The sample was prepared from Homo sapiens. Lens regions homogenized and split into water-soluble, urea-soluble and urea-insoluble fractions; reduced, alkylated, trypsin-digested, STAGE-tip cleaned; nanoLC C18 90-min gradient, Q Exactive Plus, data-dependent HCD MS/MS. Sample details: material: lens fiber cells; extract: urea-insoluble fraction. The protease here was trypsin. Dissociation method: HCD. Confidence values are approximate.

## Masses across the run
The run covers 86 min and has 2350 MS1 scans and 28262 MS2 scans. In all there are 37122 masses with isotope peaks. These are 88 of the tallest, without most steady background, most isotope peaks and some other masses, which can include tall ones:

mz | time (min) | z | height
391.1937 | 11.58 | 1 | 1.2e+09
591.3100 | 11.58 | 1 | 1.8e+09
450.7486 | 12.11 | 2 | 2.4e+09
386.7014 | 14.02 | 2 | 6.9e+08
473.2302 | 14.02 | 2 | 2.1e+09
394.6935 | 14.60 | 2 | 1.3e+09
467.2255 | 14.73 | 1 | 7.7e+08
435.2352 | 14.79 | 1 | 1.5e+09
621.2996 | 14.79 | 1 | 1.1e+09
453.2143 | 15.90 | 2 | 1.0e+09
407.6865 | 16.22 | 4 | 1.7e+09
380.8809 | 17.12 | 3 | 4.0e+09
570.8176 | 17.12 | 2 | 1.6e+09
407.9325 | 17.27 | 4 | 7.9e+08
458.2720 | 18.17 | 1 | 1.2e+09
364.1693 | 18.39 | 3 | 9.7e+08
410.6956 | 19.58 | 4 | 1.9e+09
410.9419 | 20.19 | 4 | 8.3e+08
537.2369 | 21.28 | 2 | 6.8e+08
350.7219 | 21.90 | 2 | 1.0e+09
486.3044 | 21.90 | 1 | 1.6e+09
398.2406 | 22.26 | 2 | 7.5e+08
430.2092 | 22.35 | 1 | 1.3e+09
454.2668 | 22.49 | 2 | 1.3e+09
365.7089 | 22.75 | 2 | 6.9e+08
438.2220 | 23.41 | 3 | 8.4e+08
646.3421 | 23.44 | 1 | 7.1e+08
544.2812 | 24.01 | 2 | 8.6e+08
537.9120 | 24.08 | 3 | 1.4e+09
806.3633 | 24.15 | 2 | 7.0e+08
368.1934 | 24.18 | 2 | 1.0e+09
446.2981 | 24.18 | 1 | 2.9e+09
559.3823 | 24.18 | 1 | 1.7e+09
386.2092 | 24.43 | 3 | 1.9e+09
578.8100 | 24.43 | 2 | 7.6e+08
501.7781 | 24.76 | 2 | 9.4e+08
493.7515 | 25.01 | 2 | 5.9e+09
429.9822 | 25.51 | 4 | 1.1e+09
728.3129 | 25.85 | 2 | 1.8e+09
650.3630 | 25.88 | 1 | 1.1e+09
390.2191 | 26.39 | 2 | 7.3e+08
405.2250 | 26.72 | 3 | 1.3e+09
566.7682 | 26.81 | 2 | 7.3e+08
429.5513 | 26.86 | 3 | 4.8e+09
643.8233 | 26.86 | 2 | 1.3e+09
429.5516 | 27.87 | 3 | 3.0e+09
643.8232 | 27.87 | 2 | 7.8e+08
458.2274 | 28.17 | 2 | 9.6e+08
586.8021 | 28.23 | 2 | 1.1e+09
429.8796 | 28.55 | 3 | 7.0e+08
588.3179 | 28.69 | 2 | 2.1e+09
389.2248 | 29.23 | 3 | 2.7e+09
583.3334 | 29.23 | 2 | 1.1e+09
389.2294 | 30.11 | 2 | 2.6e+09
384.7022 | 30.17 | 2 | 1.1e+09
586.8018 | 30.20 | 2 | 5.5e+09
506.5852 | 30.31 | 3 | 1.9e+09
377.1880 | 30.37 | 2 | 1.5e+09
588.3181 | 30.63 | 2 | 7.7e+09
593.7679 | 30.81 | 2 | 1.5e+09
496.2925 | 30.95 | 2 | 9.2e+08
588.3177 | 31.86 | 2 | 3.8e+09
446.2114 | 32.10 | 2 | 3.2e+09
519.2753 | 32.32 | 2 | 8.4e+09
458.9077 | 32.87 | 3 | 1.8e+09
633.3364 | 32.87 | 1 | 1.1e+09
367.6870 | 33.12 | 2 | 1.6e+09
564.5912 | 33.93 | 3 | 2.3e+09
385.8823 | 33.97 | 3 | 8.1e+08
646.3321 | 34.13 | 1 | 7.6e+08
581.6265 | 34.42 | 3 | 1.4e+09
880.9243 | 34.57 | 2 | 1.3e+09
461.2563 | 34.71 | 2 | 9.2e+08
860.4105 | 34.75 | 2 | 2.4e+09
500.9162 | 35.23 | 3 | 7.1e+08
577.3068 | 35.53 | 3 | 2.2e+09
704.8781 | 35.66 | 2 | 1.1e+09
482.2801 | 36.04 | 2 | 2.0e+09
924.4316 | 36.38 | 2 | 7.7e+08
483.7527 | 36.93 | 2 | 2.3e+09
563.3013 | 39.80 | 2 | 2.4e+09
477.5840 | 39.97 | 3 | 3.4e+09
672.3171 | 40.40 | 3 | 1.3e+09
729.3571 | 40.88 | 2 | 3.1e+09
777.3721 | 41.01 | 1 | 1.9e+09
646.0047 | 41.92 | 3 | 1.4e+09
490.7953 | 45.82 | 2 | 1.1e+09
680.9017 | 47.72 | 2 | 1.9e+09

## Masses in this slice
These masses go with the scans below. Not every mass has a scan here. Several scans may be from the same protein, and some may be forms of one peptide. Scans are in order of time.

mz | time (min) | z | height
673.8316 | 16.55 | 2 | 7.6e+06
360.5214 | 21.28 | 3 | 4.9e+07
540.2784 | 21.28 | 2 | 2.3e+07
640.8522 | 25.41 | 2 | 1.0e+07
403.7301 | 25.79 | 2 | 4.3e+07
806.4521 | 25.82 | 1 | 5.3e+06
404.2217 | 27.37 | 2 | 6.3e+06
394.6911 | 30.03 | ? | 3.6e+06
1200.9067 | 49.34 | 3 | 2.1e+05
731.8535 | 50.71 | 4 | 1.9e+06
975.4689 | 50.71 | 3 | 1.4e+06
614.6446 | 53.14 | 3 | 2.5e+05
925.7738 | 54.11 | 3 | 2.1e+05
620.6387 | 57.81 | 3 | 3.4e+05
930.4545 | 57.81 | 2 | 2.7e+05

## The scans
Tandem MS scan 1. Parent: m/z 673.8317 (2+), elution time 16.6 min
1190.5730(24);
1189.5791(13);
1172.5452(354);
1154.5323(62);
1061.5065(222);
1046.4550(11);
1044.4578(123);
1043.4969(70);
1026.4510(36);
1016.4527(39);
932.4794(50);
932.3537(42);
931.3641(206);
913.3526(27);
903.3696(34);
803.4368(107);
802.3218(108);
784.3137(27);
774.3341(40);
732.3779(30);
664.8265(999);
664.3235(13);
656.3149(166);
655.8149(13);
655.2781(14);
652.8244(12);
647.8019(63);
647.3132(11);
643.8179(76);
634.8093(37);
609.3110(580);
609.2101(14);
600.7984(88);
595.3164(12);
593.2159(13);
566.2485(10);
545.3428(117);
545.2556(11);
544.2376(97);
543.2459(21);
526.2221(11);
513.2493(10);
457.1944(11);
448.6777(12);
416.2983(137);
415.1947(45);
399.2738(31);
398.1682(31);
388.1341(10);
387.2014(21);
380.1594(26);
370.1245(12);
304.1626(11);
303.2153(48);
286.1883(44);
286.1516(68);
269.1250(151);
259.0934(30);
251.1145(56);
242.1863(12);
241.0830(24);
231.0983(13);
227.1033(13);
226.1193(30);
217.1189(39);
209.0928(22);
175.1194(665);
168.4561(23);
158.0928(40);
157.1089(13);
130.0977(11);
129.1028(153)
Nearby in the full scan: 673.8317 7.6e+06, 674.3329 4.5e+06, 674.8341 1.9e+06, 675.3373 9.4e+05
Assignments: parent-H2O²⁺ = 664.8265, y1 = 175.1194, b9 = 1172.5452, b7 = 931.3641, y3 = 416.2983, b8 = 1044.4578, y4 = 545.3428, b6 = 802.3218, b9-H2O = 1154.5323, y2 = 303.2153, y2-NH3 = 286.1883, y1-NH3 = 158.0928, a8 = 1016.4527, b8-H2O = 1026.4510, a7 = 903.3696, y3-NH3 = 399.2738, b7-H2O = 913.3526, b6-H2O = 784.3137, y1-H2O = 157.1089, internal LK = 242.1863
Proposed peptide: IHM(+15.99)QEM(+15.99)ELKR
Match probability: 50%
Not ruled out: EEELRKEEER (prob. 20%)
Source protein: RalBP1-associated Eps domain-containing protein 1 (REPS1, Q96D71), if the peptide is right

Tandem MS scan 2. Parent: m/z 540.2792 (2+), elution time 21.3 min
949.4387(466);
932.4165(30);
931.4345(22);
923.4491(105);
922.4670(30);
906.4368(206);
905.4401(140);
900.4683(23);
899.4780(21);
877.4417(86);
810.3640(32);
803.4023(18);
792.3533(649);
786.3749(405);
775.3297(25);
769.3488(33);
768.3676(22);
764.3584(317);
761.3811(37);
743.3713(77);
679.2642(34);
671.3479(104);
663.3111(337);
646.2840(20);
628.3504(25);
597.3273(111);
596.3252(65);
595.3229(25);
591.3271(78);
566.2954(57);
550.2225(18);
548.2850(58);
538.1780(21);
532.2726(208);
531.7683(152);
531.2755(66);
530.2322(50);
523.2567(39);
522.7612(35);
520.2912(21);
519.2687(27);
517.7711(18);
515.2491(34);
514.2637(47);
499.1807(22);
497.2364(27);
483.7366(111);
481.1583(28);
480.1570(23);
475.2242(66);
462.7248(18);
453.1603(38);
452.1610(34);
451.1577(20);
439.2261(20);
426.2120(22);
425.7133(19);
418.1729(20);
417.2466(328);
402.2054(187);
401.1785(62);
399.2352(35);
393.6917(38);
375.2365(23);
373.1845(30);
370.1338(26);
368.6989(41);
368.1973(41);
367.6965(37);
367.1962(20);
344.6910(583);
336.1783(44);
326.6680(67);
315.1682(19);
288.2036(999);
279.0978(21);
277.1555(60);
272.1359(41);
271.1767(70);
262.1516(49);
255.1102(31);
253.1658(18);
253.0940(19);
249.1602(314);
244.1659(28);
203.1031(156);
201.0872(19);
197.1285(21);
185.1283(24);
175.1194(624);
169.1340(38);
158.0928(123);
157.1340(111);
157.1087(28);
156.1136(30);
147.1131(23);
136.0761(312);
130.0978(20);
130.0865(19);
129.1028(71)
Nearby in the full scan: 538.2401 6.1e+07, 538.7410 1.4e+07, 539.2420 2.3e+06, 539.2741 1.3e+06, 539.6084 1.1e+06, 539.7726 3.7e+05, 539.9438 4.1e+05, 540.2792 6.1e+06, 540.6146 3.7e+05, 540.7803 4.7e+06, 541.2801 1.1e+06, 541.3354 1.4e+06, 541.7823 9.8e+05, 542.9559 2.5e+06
Assignments: y2 = 288.2036, b6 = 792.3533, y1 = 175.1194, y5²⁺ = 344.6910, y7-NH3 = 949.4387, y6-NH3 = 786.3749, b5 = 663.3111, y3 = 417.2466, a6 = 764.3584, a2 = 249.1602, immonium Y = 136.0761, y4 = 532.2726, y6²⁺ = 402.2054, parent-NH3²⁺ = 531.7683, b7 = 905.4401, y1-NH3 = 158.0928, y7²⁺ = 483.7366, y5-NH3 = 671.3479, a7 = 877.4417, y2-NH3 = 271.1767, y7-NH3²⁺ = 475.2242, parent-H2O²⁺ = 531.2755, internal RDE = 401.1785, b2 = 277.1555, b4 = 548.2850, y4-H2O = 514.2637, y5-NH3²⁺ = 336.1783, internal DR = 272.1359, y6-NH3²⁺ = 393.6917, y3-H2O = 399.2352, y4-NH3 = 515.2491, y1-H2O = 157.1087, b6-NH3 = 775.3297, internal YD = 279.0978, a4 = 520.2912, b5-NH3 = 646.2840, y6 = 803.4023
Proposed peptide: IYDRDELR
Match probability: 99%
Not ruled out: nothing close
Source protein: Gamma-crystallin B (CRYGB, P07316)

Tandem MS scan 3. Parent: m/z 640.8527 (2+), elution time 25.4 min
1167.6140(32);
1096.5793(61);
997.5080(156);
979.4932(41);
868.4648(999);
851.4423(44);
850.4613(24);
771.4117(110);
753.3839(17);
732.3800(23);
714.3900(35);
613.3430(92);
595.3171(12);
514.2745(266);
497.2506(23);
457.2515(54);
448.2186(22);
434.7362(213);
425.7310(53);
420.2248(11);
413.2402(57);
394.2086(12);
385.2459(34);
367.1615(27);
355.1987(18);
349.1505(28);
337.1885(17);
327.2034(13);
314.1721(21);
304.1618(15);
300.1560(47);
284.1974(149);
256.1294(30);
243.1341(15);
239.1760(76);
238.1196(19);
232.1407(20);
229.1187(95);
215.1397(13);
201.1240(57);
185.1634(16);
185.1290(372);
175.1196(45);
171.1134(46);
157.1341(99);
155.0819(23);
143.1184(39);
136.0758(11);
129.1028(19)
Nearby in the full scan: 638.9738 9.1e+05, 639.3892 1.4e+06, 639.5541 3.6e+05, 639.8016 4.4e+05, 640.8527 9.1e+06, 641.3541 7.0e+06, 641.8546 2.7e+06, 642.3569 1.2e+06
Assignments: y9 = 868.4648, b2 = 185.1290, y5 = 514.2745, y9²⁺ = 434.7362, y10 = 997.5080, b3 = 284.1974, y8 = 771.4117, a2 = 157.1341, internal VQ(+0.98) = 229.1187, y6 = 613.3430, y11 = 1096.5793, b4 = 413.2402, internal TV = 201.1240, y4 = 457.2515, y9-H2O²⁺ = 425.7310, internal AVQ(+0.98) = 300.1560, internal AV = 171.1134, y1 = 175.1196, y9-NH3 = 851.4423, y10-H2O = 979.4932, internal AV-CO = 143.1184, y7 = 714.3900, a4 = 385.2459, y12 = 1167.6140, internal PGT = 256.1294, y9-H2O = 850.4613, internal PG = 155.0819, y5-NH3 = 497.2506, y2 = 232.1407, internal PGT-H2O = 238.1196, internal PGTV = 355.1987
Proposed peptide: IAVQ(+0.98)PGTVGPQGR
Match probability: 99%
Not ruled out: nothing close
Source protein: Collagen alpha-2(IV) chain (COL4A2, P08572)

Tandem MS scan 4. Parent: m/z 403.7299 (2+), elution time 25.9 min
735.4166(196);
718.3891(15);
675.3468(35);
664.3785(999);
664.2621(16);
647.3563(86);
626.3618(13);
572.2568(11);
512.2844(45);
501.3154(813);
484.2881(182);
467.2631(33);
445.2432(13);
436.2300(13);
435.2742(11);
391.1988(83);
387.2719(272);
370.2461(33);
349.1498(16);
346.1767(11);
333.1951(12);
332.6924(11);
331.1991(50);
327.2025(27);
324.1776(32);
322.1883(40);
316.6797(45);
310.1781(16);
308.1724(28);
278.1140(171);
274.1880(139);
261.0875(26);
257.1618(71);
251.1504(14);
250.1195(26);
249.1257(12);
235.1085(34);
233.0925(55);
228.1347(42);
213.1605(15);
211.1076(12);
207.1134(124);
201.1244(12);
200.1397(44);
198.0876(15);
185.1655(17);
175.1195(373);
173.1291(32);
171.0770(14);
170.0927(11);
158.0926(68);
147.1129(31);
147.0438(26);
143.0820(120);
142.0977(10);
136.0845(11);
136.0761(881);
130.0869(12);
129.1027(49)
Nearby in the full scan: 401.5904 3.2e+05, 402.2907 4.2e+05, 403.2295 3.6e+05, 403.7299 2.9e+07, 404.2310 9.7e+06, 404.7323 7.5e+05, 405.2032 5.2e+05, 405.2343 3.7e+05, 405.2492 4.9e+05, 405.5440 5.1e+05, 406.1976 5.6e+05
Assignments: y5 = 664.3785, immonium Y = 136.0761, y4 = 501.3154, y1 = 175.1195, y3 = 387.2719, y6 = 735.4166, y4-NH3 = 484.2881, internal YN = 278.1140, y2 = 274.1880, internal AY-CO = 207.1134, b2 = 143.0820, y5-NH3 = 647.3563, internal YNL = 391.1988, y2-NH3 = 257.1618, y1-NH3 = 158.0926, internal NL-CO = 200.1397, internal NL = 228.1347, internal AY = 235.1085, y3-NH3 = 370.2461, y5-NH3²⁺ = 324.1776, internal NLV = 327.2025, internal YN-CO = 250.1195, internal LV-CO = 185.1655, internal AYN = 349.1498, internal LV = 213.1605, y6-NH3 = 718.3891, y5²⁺ = 332.6924
Proposed peptide: AAYNLVR
Match probability: 99%
Not ruled out: nothing close
Source protein: Coactosin-like protein (COTL1, Q14019)

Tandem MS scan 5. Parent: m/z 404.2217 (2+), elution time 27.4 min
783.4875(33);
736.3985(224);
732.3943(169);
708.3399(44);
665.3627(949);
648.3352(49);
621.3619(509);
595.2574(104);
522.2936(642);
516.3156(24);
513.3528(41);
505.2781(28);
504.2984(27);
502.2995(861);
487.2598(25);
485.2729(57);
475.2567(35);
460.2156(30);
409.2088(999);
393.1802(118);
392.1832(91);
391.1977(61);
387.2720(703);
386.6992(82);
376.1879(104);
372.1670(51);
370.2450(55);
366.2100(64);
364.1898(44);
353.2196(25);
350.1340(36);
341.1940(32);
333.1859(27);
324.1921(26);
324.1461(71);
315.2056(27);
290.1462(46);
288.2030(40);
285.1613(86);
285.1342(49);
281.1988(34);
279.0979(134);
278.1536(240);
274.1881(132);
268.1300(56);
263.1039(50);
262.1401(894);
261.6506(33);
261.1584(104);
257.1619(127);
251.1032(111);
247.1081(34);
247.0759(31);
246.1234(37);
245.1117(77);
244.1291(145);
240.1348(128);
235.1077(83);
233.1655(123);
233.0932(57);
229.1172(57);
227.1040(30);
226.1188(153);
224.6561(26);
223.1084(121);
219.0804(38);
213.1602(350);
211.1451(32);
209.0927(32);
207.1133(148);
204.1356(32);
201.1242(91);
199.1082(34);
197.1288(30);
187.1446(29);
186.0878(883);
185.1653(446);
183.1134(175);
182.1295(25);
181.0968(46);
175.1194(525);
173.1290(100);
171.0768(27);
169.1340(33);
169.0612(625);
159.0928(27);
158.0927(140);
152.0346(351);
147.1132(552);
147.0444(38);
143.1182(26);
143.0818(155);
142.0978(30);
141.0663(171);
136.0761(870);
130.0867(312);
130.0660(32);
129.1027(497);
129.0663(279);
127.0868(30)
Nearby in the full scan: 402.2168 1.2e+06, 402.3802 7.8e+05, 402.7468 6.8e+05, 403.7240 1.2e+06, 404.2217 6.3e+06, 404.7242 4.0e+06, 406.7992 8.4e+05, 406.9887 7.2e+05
Relative to scan 4, the neutral mass is about 0.98 Da heavier. Recurring here: scan 4's b2, y1, y2 and y3. Shifted by that mass, divided by the ion's charge: that scan's y4 to 502.2995, y5 to 665.3627, y5²⁺ to 333.1859, y6 to 736.3985.
Assignments: y5 = 665.3627, immonium Y = 136.0761, y4 = 502.2995, y3 = 387.2720, y1 = 175.1194, a3 = 278.1536, y6 = 736.3985, b2 = 143.0818, y1-NH3 = 158.0927, y2 = 274.1881, y2-NH3 = 257.1619, internal YN(+0.98)L = 392.1832, y4-NH3 = 485.2729, y3-NH3 = 370.2450, y5-NH3 = 648.3352, internal AYN(+0.98) = 350.1340, y5²⁺ = 333.1859
Proposed peptide: AAYN(+0.98)LVR
Match probability: 99%
Not ruled out: nothing close
Source protein: Coactosin-like protein (COTL1, Q14019)

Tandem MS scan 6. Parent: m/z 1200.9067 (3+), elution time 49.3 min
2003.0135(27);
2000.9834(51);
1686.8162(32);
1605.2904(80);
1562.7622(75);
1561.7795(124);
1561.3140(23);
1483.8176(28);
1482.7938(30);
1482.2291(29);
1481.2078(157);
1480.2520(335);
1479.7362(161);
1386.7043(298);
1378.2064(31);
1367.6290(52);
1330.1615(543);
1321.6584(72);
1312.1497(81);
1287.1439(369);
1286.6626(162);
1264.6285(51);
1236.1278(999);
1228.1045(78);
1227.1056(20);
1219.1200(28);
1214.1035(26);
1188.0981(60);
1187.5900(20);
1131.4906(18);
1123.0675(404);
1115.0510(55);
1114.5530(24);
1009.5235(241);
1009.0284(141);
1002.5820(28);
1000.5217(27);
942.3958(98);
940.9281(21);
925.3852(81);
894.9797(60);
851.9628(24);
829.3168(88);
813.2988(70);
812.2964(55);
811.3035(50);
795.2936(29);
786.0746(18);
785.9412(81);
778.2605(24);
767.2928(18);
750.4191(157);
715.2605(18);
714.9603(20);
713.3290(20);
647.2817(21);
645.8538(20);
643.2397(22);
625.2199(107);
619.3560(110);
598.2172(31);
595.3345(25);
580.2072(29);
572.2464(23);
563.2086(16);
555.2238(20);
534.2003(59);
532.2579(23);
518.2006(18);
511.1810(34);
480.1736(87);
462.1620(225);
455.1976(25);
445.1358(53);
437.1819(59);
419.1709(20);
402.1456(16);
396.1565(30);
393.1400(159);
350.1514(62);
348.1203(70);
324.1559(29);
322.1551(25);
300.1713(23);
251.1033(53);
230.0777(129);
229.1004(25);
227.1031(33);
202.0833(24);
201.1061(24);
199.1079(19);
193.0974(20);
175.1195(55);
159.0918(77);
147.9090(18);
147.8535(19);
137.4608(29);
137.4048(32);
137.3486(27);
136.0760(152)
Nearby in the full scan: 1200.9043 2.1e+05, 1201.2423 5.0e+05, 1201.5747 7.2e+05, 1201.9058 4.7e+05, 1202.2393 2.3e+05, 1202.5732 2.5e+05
Assignments: y22²⁺ = 1236.1278, y24²⁺ = 1330.1615, y20²⁺ = 1123.0675, y25²⁺ = 1386.7043, y18²⁺ iso1 = 1009.5235, b4-H2O = 462.1620, y23²⁺ = 1286.6626, y26²⁺ = 1479.7362, b3 = 393.1400, y13²⁺ = 750.4191, immonium Y = 136.0760, y18²⁺ = 1009.0284, b2 = 230.0777, y5 = 619.3560, b5-H2O = 625.2199, b7 = 942.3958, b6 = 829.3168, b4 = 480.1736, b7-NH3 = 925.3852, y14²⁺ = 785.9412, immonium W = 159.0918, y24-NH3²⁺ = 1321.6584, internal YW = 350.1514, y16²⁺ = 894.9797, internal SYW = 437.1819, y1 = 175.1195, b6-NH3 = 812.2964, y20-NH3²⁺ iso1 = 1115.0510, internal YS = 251.1033, b6-H2O = 811.3035, internal PE = 227.1031, y25-NH3²⁺ = 1378.2064, y13-NH3 = 1482.7938, internal PEP = 324.1559, y8 = 1002.5820, y18-NH3²⁺ = 1000.5217, internal YW-CO = 322.1551, internal PEPM = 455.1976, internal PM = 229.1004, internal PM-CO = 201.1061, a2 = 202.0833, y20-NH3²⁺ = 1114.5530, internal WL = 300.1713, b5 = 643.2397, y22-H2O²⁺ = 1227.1056, y21²⁺ = 1187.5900, internal SYW-H2O = 419.1709, internal TP = 199.1079
Proposed peptide: NDYSYWLSTPEPMPMSMAPITGENIRPFISR
Match probability: 99%
Not ruled out: nothing close
Source protein: Collagen alpha-1(IV) chain (COL4A1, P02462)

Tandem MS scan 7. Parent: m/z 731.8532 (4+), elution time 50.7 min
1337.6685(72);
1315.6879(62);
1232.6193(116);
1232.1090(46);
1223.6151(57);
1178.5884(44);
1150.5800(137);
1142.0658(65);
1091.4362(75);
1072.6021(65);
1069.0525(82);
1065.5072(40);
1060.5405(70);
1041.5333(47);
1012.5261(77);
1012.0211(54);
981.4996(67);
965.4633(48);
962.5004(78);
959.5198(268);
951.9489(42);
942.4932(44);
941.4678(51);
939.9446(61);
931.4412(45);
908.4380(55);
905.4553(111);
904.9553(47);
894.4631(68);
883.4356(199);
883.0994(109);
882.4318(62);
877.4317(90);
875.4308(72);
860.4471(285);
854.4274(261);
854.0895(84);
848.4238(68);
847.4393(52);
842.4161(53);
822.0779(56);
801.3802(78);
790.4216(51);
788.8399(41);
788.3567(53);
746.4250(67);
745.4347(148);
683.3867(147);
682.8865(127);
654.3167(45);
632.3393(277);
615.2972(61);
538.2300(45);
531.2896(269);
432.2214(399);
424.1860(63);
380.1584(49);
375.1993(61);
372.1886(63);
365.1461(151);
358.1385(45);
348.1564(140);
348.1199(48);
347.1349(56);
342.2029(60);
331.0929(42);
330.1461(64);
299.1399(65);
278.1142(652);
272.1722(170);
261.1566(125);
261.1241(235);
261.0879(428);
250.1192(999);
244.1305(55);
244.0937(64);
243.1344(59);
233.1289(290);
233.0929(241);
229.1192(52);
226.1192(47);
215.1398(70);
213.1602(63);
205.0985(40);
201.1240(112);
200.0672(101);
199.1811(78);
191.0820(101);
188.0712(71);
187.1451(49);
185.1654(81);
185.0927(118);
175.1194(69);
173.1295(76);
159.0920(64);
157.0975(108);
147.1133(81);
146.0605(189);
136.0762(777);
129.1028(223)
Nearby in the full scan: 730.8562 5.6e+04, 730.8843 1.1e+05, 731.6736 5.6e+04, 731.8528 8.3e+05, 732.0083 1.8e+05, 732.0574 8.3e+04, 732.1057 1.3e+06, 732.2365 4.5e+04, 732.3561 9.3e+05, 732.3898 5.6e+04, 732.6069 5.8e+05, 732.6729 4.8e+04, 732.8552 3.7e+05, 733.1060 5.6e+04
Assignments: a2 = 250.1192, immonium Y = 136.0762, b2 = 278.1142, b2-NH3 = 261.0879, y4 = 432.2214, internal PY-CO = 233.1289, y6 = 632.3393, y5 = 531.2896, internal PY = 261.1241, y1-H2O = 129.1028, y23³⁺ iso1 = 883.4356, b3 = 365.1461, internal YSP = 348.1564, y20²⁺ = 1150.5800, y2 = 261.1566, internal SP = 185.0927, y21²⁺ iso1 = 1232.6193, internal TV = 201.1240, y23³⁺ = 883.0994, internal VG = 157.0975, y22³⁺ = 854.0895, y19²⁺ = 1069.0525, internal IV-CO = 185.1654, y1 = 147.1133, y18²⁺ iso1 = 1012.5261, internal TV-CO = 173.1295, y12 = 1337.6685, internal TI = 215.1398, y9 = 981.4996, y20-NH3²⁺ = 1142.0658, internal DQ = 244.0937, internal YSP-H2O = 330.1461, internal KDQ = 372.1886, internal PYY = 424.1860, internal IV = 213.1602, y8 = 882.4318, y3 = 375.1993, b3-H2O = 347.1349, y2-NH3 = 244.1305, y18²⁺ = 1012.0211, y15²⁺ = 847.4393, internal ID = 229.1192, internal TI-CO = 187.1451, b3-NH3 = 348.1199, y16²⁺ = 904.9553, y21²⁺ = 1232.1090, internal PYYN = 538.2300
Proposed peptide: NYSPYYNTIDDLKDQIVDLTVGNNK plus a sodium ion in place of a proton (+21.982 Da), site not determined
Match probability: 90%
Not ruled out: nothing close
Source protein: Keratin, type I cytoskeletal 9 (KRT9, P35527) (or a close relative), a common contaminant

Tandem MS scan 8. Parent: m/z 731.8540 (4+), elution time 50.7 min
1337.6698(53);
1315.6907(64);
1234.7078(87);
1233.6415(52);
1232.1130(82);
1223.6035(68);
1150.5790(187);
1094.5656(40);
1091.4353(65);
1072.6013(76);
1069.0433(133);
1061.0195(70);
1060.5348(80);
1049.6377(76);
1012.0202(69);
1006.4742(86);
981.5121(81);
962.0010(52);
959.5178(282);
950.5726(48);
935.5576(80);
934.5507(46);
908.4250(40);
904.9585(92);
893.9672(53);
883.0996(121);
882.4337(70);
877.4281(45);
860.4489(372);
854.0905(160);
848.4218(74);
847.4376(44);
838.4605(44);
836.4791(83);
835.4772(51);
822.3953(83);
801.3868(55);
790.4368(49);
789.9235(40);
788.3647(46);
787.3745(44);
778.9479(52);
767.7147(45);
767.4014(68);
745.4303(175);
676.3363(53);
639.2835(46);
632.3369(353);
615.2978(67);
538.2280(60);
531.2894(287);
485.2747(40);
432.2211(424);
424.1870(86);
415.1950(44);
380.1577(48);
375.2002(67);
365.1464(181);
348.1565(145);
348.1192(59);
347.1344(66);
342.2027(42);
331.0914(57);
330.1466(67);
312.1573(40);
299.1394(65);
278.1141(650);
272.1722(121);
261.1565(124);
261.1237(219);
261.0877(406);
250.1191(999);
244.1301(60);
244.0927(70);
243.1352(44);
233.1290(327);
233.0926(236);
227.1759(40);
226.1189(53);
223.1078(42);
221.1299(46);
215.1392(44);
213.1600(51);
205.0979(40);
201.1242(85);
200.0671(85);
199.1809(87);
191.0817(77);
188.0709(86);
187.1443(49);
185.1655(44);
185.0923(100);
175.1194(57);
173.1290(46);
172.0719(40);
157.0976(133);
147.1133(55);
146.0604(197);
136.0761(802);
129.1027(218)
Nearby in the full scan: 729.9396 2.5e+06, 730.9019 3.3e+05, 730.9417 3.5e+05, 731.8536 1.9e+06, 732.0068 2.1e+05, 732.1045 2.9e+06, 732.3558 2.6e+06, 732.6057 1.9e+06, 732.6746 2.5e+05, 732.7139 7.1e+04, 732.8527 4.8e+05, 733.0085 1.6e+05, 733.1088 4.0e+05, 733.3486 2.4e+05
Assignments: -
Proposed peptide: unidentified

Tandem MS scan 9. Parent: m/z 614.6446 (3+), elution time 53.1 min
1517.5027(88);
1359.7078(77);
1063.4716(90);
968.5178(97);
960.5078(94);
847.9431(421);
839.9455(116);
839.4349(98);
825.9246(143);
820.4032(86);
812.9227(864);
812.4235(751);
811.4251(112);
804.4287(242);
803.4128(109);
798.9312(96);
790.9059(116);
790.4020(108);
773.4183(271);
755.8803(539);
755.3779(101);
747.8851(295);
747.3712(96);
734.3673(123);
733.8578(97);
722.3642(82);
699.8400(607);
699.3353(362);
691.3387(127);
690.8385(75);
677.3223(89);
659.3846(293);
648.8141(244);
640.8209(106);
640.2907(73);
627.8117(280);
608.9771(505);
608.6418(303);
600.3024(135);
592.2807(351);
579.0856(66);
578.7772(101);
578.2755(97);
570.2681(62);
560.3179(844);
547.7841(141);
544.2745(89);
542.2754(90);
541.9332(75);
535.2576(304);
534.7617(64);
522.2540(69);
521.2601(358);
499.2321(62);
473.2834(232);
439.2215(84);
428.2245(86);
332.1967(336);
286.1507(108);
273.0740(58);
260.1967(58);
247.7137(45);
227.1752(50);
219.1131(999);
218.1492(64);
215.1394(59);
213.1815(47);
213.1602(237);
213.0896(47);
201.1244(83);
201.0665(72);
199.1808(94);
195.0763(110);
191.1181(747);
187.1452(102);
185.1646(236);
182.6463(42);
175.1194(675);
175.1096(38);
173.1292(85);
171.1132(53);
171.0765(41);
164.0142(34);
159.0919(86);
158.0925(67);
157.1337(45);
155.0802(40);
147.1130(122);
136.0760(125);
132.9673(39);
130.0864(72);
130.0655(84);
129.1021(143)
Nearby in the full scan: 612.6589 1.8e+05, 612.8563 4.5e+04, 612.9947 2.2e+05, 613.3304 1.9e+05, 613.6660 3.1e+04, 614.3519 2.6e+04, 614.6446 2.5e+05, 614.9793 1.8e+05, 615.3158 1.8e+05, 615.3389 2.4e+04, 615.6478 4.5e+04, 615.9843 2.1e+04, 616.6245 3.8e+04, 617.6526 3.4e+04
Assignments: b2 = 219.1131, y14²⁺ iso1 = 812.9227, y5 = 560.3179, y14²⁺ = 812.4235, a2 = 191.1181, y1 = 175.1194, y12²⁺ iso1 = 699.8400, y13²⁺ = 755.8803, parent-NH3³⁺ = 608.9771, y15²⁺ = 847.9431, y12²⁺ = 699.3353, b3 = 332.1967, parent-H2O³⁺ = 608.6418, y6 = 659.3846, y7 = 773.4183, y11²⁺ = 648.8141, y4 = 473.2834, y14-H2O²⁺ = 803.4128, y2-NH3 = 286.1507, internal IT-CO = 187.1452, y13-NH3²⁺ = 747.3712, internal LI-CO = 199.1808, immonium W = 159.0919, y11-NH3²⁺ = 640.2907, y1-NH3 = 158.0925, y9²⁺ = 499.2321, internal IT = 215.1394, internal IG = 171.1132, internal LI = 227.1752
Proposed peptide: FALITWIGENVSGLQR + a calcium ion in place of two protons (+37.947 Da) (site open)
Match probability: 90%
Not ruled out: nothing close
Source protein: Coactosin-like protein (COTL1, Q14019)

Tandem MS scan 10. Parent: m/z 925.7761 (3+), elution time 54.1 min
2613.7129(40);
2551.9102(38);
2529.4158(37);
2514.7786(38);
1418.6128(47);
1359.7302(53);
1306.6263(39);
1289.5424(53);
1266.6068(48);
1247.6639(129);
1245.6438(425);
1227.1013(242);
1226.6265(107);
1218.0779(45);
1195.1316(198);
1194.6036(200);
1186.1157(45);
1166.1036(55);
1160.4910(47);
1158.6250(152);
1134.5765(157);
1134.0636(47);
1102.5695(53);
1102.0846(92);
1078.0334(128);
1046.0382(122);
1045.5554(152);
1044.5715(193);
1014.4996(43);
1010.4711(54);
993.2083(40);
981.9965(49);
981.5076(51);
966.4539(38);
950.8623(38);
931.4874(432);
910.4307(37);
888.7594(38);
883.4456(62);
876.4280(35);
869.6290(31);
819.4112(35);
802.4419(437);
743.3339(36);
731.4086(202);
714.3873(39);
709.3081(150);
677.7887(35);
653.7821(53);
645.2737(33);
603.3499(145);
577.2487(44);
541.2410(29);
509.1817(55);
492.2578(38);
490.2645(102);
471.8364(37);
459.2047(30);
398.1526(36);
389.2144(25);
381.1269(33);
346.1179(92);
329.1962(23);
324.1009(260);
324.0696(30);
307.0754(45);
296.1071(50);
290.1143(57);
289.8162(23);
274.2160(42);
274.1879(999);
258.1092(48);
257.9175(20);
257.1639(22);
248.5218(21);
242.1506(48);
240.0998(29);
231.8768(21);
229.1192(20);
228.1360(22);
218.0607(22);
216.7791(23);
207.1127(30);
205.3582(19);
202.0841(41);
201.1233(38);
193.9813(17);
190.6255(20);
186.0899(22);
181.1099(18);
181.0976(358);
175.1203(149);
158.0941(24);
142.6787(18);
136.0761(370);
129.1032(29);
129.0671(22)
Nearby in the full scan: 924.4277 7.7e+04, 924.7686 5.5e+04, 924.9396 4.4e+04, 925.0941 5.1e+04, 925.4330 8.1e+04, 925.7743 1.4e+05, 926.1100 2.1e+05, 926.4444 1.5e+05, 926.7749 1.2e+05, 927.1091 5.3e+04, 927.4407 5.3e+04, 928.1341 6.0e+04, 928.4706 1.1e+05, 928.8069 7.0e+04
Assignments: y2 = 274.1879, y7 = 802.4419, y8 = 931.4874, y11 = 1245.6438, immonium Y = 136.0761, b2 = 324.1009, y6 = 731.4086, y9 = 1044.5715, y10 = 1158.6250, y1 = 175.1203, y5 = 603.3499, y21²⁺ = 1226.6265, y4 = 490.2645, internal C(+57.02)GQ = 346.1179, y15²⁺ = 883.4456, b4 = 509.1817, b10 = 1289.5424, a2 = 296.1071, internal QL = 242.1506, y19²⁺ = 1134.0636, y21-NH3²⁺ = 1218.0779, internal SN = 202.0841, y22²⁺ = 1306.6263, y6-NH3 = 714.3873, internal IS = 201.1233, y14²⁺ = 819.4112, b3 = 381.1269, internal C(+57.02)GQL = 459.2047, y3 = 389.2144, y1-NH3 = 158.0941, y2-NH3 = 257.1639, internal GQ = 186.0899, internal NL = 228.1360, internal C(+57.02)G = 218.0607
Proposed peptide: YC(+57.02)GQLQM(+15.99)IQEQISNLEAQITDVR with a sodium ion in place of a proton (+21.982 Da); the site is not settled
Match probability: 90%
Not ruled out: nothing close
Source protein: Keratin, type I cytoskeletal 9 (KRT9, P35527) (or a close relative), a common contaminant

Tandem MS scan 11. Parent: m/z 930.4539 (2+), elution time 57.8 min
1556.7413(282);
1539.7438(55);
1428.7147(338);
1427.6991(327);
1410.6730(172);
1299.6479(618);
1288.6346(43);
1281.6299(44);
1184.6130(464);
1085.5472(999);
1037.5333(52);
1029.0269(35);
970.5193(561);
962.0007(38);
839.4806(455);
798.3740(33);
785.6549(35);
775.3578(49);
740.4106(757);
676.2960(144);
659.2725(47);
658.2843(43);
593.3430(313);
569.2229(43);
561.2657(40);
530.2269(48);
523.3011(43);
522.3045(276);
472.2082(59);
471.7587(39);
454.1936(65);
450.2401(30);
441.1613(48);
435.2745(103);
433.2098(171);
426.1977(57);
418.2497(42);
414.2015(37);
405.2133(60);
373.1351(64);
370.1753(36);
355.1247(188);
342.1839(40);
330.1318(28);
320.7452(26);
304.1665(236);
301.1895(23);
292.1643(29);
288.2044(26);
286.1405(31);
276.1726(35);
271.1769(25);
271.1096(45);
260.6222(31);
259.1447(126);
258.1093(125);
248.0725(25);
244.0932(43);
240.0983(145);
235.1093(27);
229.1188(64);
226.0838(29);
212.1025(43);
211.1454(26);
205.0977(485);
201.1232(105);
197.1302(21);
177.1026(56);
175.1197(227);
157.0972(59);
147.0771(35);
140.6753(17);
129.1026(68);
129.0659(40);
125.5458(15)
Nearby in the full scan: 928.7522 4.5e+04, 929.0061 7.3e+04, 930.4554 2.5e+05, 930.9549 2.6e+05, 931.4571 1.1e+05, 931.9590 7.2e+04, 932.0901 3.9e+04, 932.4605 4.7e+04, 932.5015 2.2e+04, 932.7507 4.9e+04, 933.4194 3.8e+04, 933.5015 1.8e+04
Assignments: y9 = 1085.5472, y6 = 740.4106, y11 = 1299.6479, y8 = 970.5193, b2 = 205.0977, y10 = 1184.6130, y7 = 839.4806, y12 iso1 = 1428.7147, y12 = 1427.6991, y5 = 593.3430, y13 = 1556.7413, y4 = 522.3045, b3 = 304.1665, y1 = 175.1197, internal EQD-H2O = 355.1247, y12-NH3 = 1410.6730, b4 = 433.2098, internal EQ-H2O = 240.0983, b6 = 676.2960, internal EQ = 258.1093, internal VE-CO = 201.1232, y3 = 435.2745, internal GV-CO = 129.1026, internal VE = 229.1188, internal EQD = 373.1351, a4 = 405.2133, internal VEQD = 472.2082, internal GV = 157.0972, a2 = 177.1026, b7 = 775.3578, b6-NH3 = 659.2725, y11-H2O = 1281.6299, internal QD = 244.0932, b6-H2O = 658.2843, y3-NH3 = 418.2497, b5 = 561.2657, internal GVEQ = 414.2015, a3 = 276.1726, internal GVE = 286.1405, internal DVD = 330.1318, internal SF = 235.1093, y2 = 288.2044, y2-NH3 = 271.1769
Proposed peptide: FGVEQDVDMVFASFIR
Match probability: 99%
Not ruled out: nothing close
Source protein: Pyruvate kinase PKM (PKM, P14618)

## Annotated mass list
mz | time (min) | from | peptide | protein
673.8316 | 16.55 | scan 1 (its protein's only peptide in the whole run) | IHM(+15.99)QEM(+15.99)ELKR (uncertain) | REPS1, if the peptide is right (rests on one peptide)
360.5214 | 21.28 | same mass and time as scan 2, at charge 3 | IYDRDELR | CRYGB
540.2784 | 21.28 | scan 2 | IYDRDELR | CRYGB
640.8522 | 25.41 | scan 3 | IAVQ(+0.98)PGTVGPQGR | COL4A2
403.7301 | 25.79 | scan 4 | AAYNLVR | COTL1
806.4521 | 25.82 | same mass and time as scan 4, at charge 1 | AAYNLVR | COTL1
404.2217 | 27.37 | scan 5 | AAYN(+0.98)LVR | COTL1
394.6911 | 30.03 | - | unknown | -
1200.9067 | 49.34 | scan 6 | NDYSYWLSTPEPMPMSMAPITGENIRPFISR | COL4A1
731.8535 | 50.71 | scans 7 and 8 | NYSPYYNTIDDLKDQIVDLTVGNNK, carrying a sodium ion in place of a proton (+21.982 Da) at an undetermined site | KRT9 (or a close relative), a contaminant
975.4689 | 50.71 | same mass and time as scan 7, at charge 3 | NYSPYYNTIDDLKDQIVDLTVGNNK, carrying a sodium ion in place of a proton (+21.982 Da) at an undetermined site | KRT9 (or a close relative), a contaminant
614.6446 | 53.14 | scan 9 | FALITWIGENVSGLQR with a calcium ion in place of two protons (+37.947 Da); the site is not settled | COTL1
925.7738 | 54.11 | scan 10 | YC(+57.02)GQLQM(+15.99)IQEQISNLEAQITDVR, carrying a sodium ion in place of a proton (+21.982 Da) at an undetermined site | KRT9 (or a close relative), a contaminant
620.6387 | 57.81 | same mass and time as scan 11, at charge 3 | FGVEQDVDMVFASFIR | PKM
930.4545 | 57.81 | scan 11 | FGVEQDVDMVFASFIR | PKM

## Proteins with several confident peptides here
- Scans 4, 5 and 9: 2 peptides of Coactosin-like protein (COTL1, Q14019). These scans cover residues 12-18 and 76-91 of its 142 residues.
- Scans 7 and 10: 2 peptides of Keratin, type I cytoskeletal 9 (KRT9, P35527), a common contaminant. These scans cover residues 200-224 and 405-427 of its 623 residues.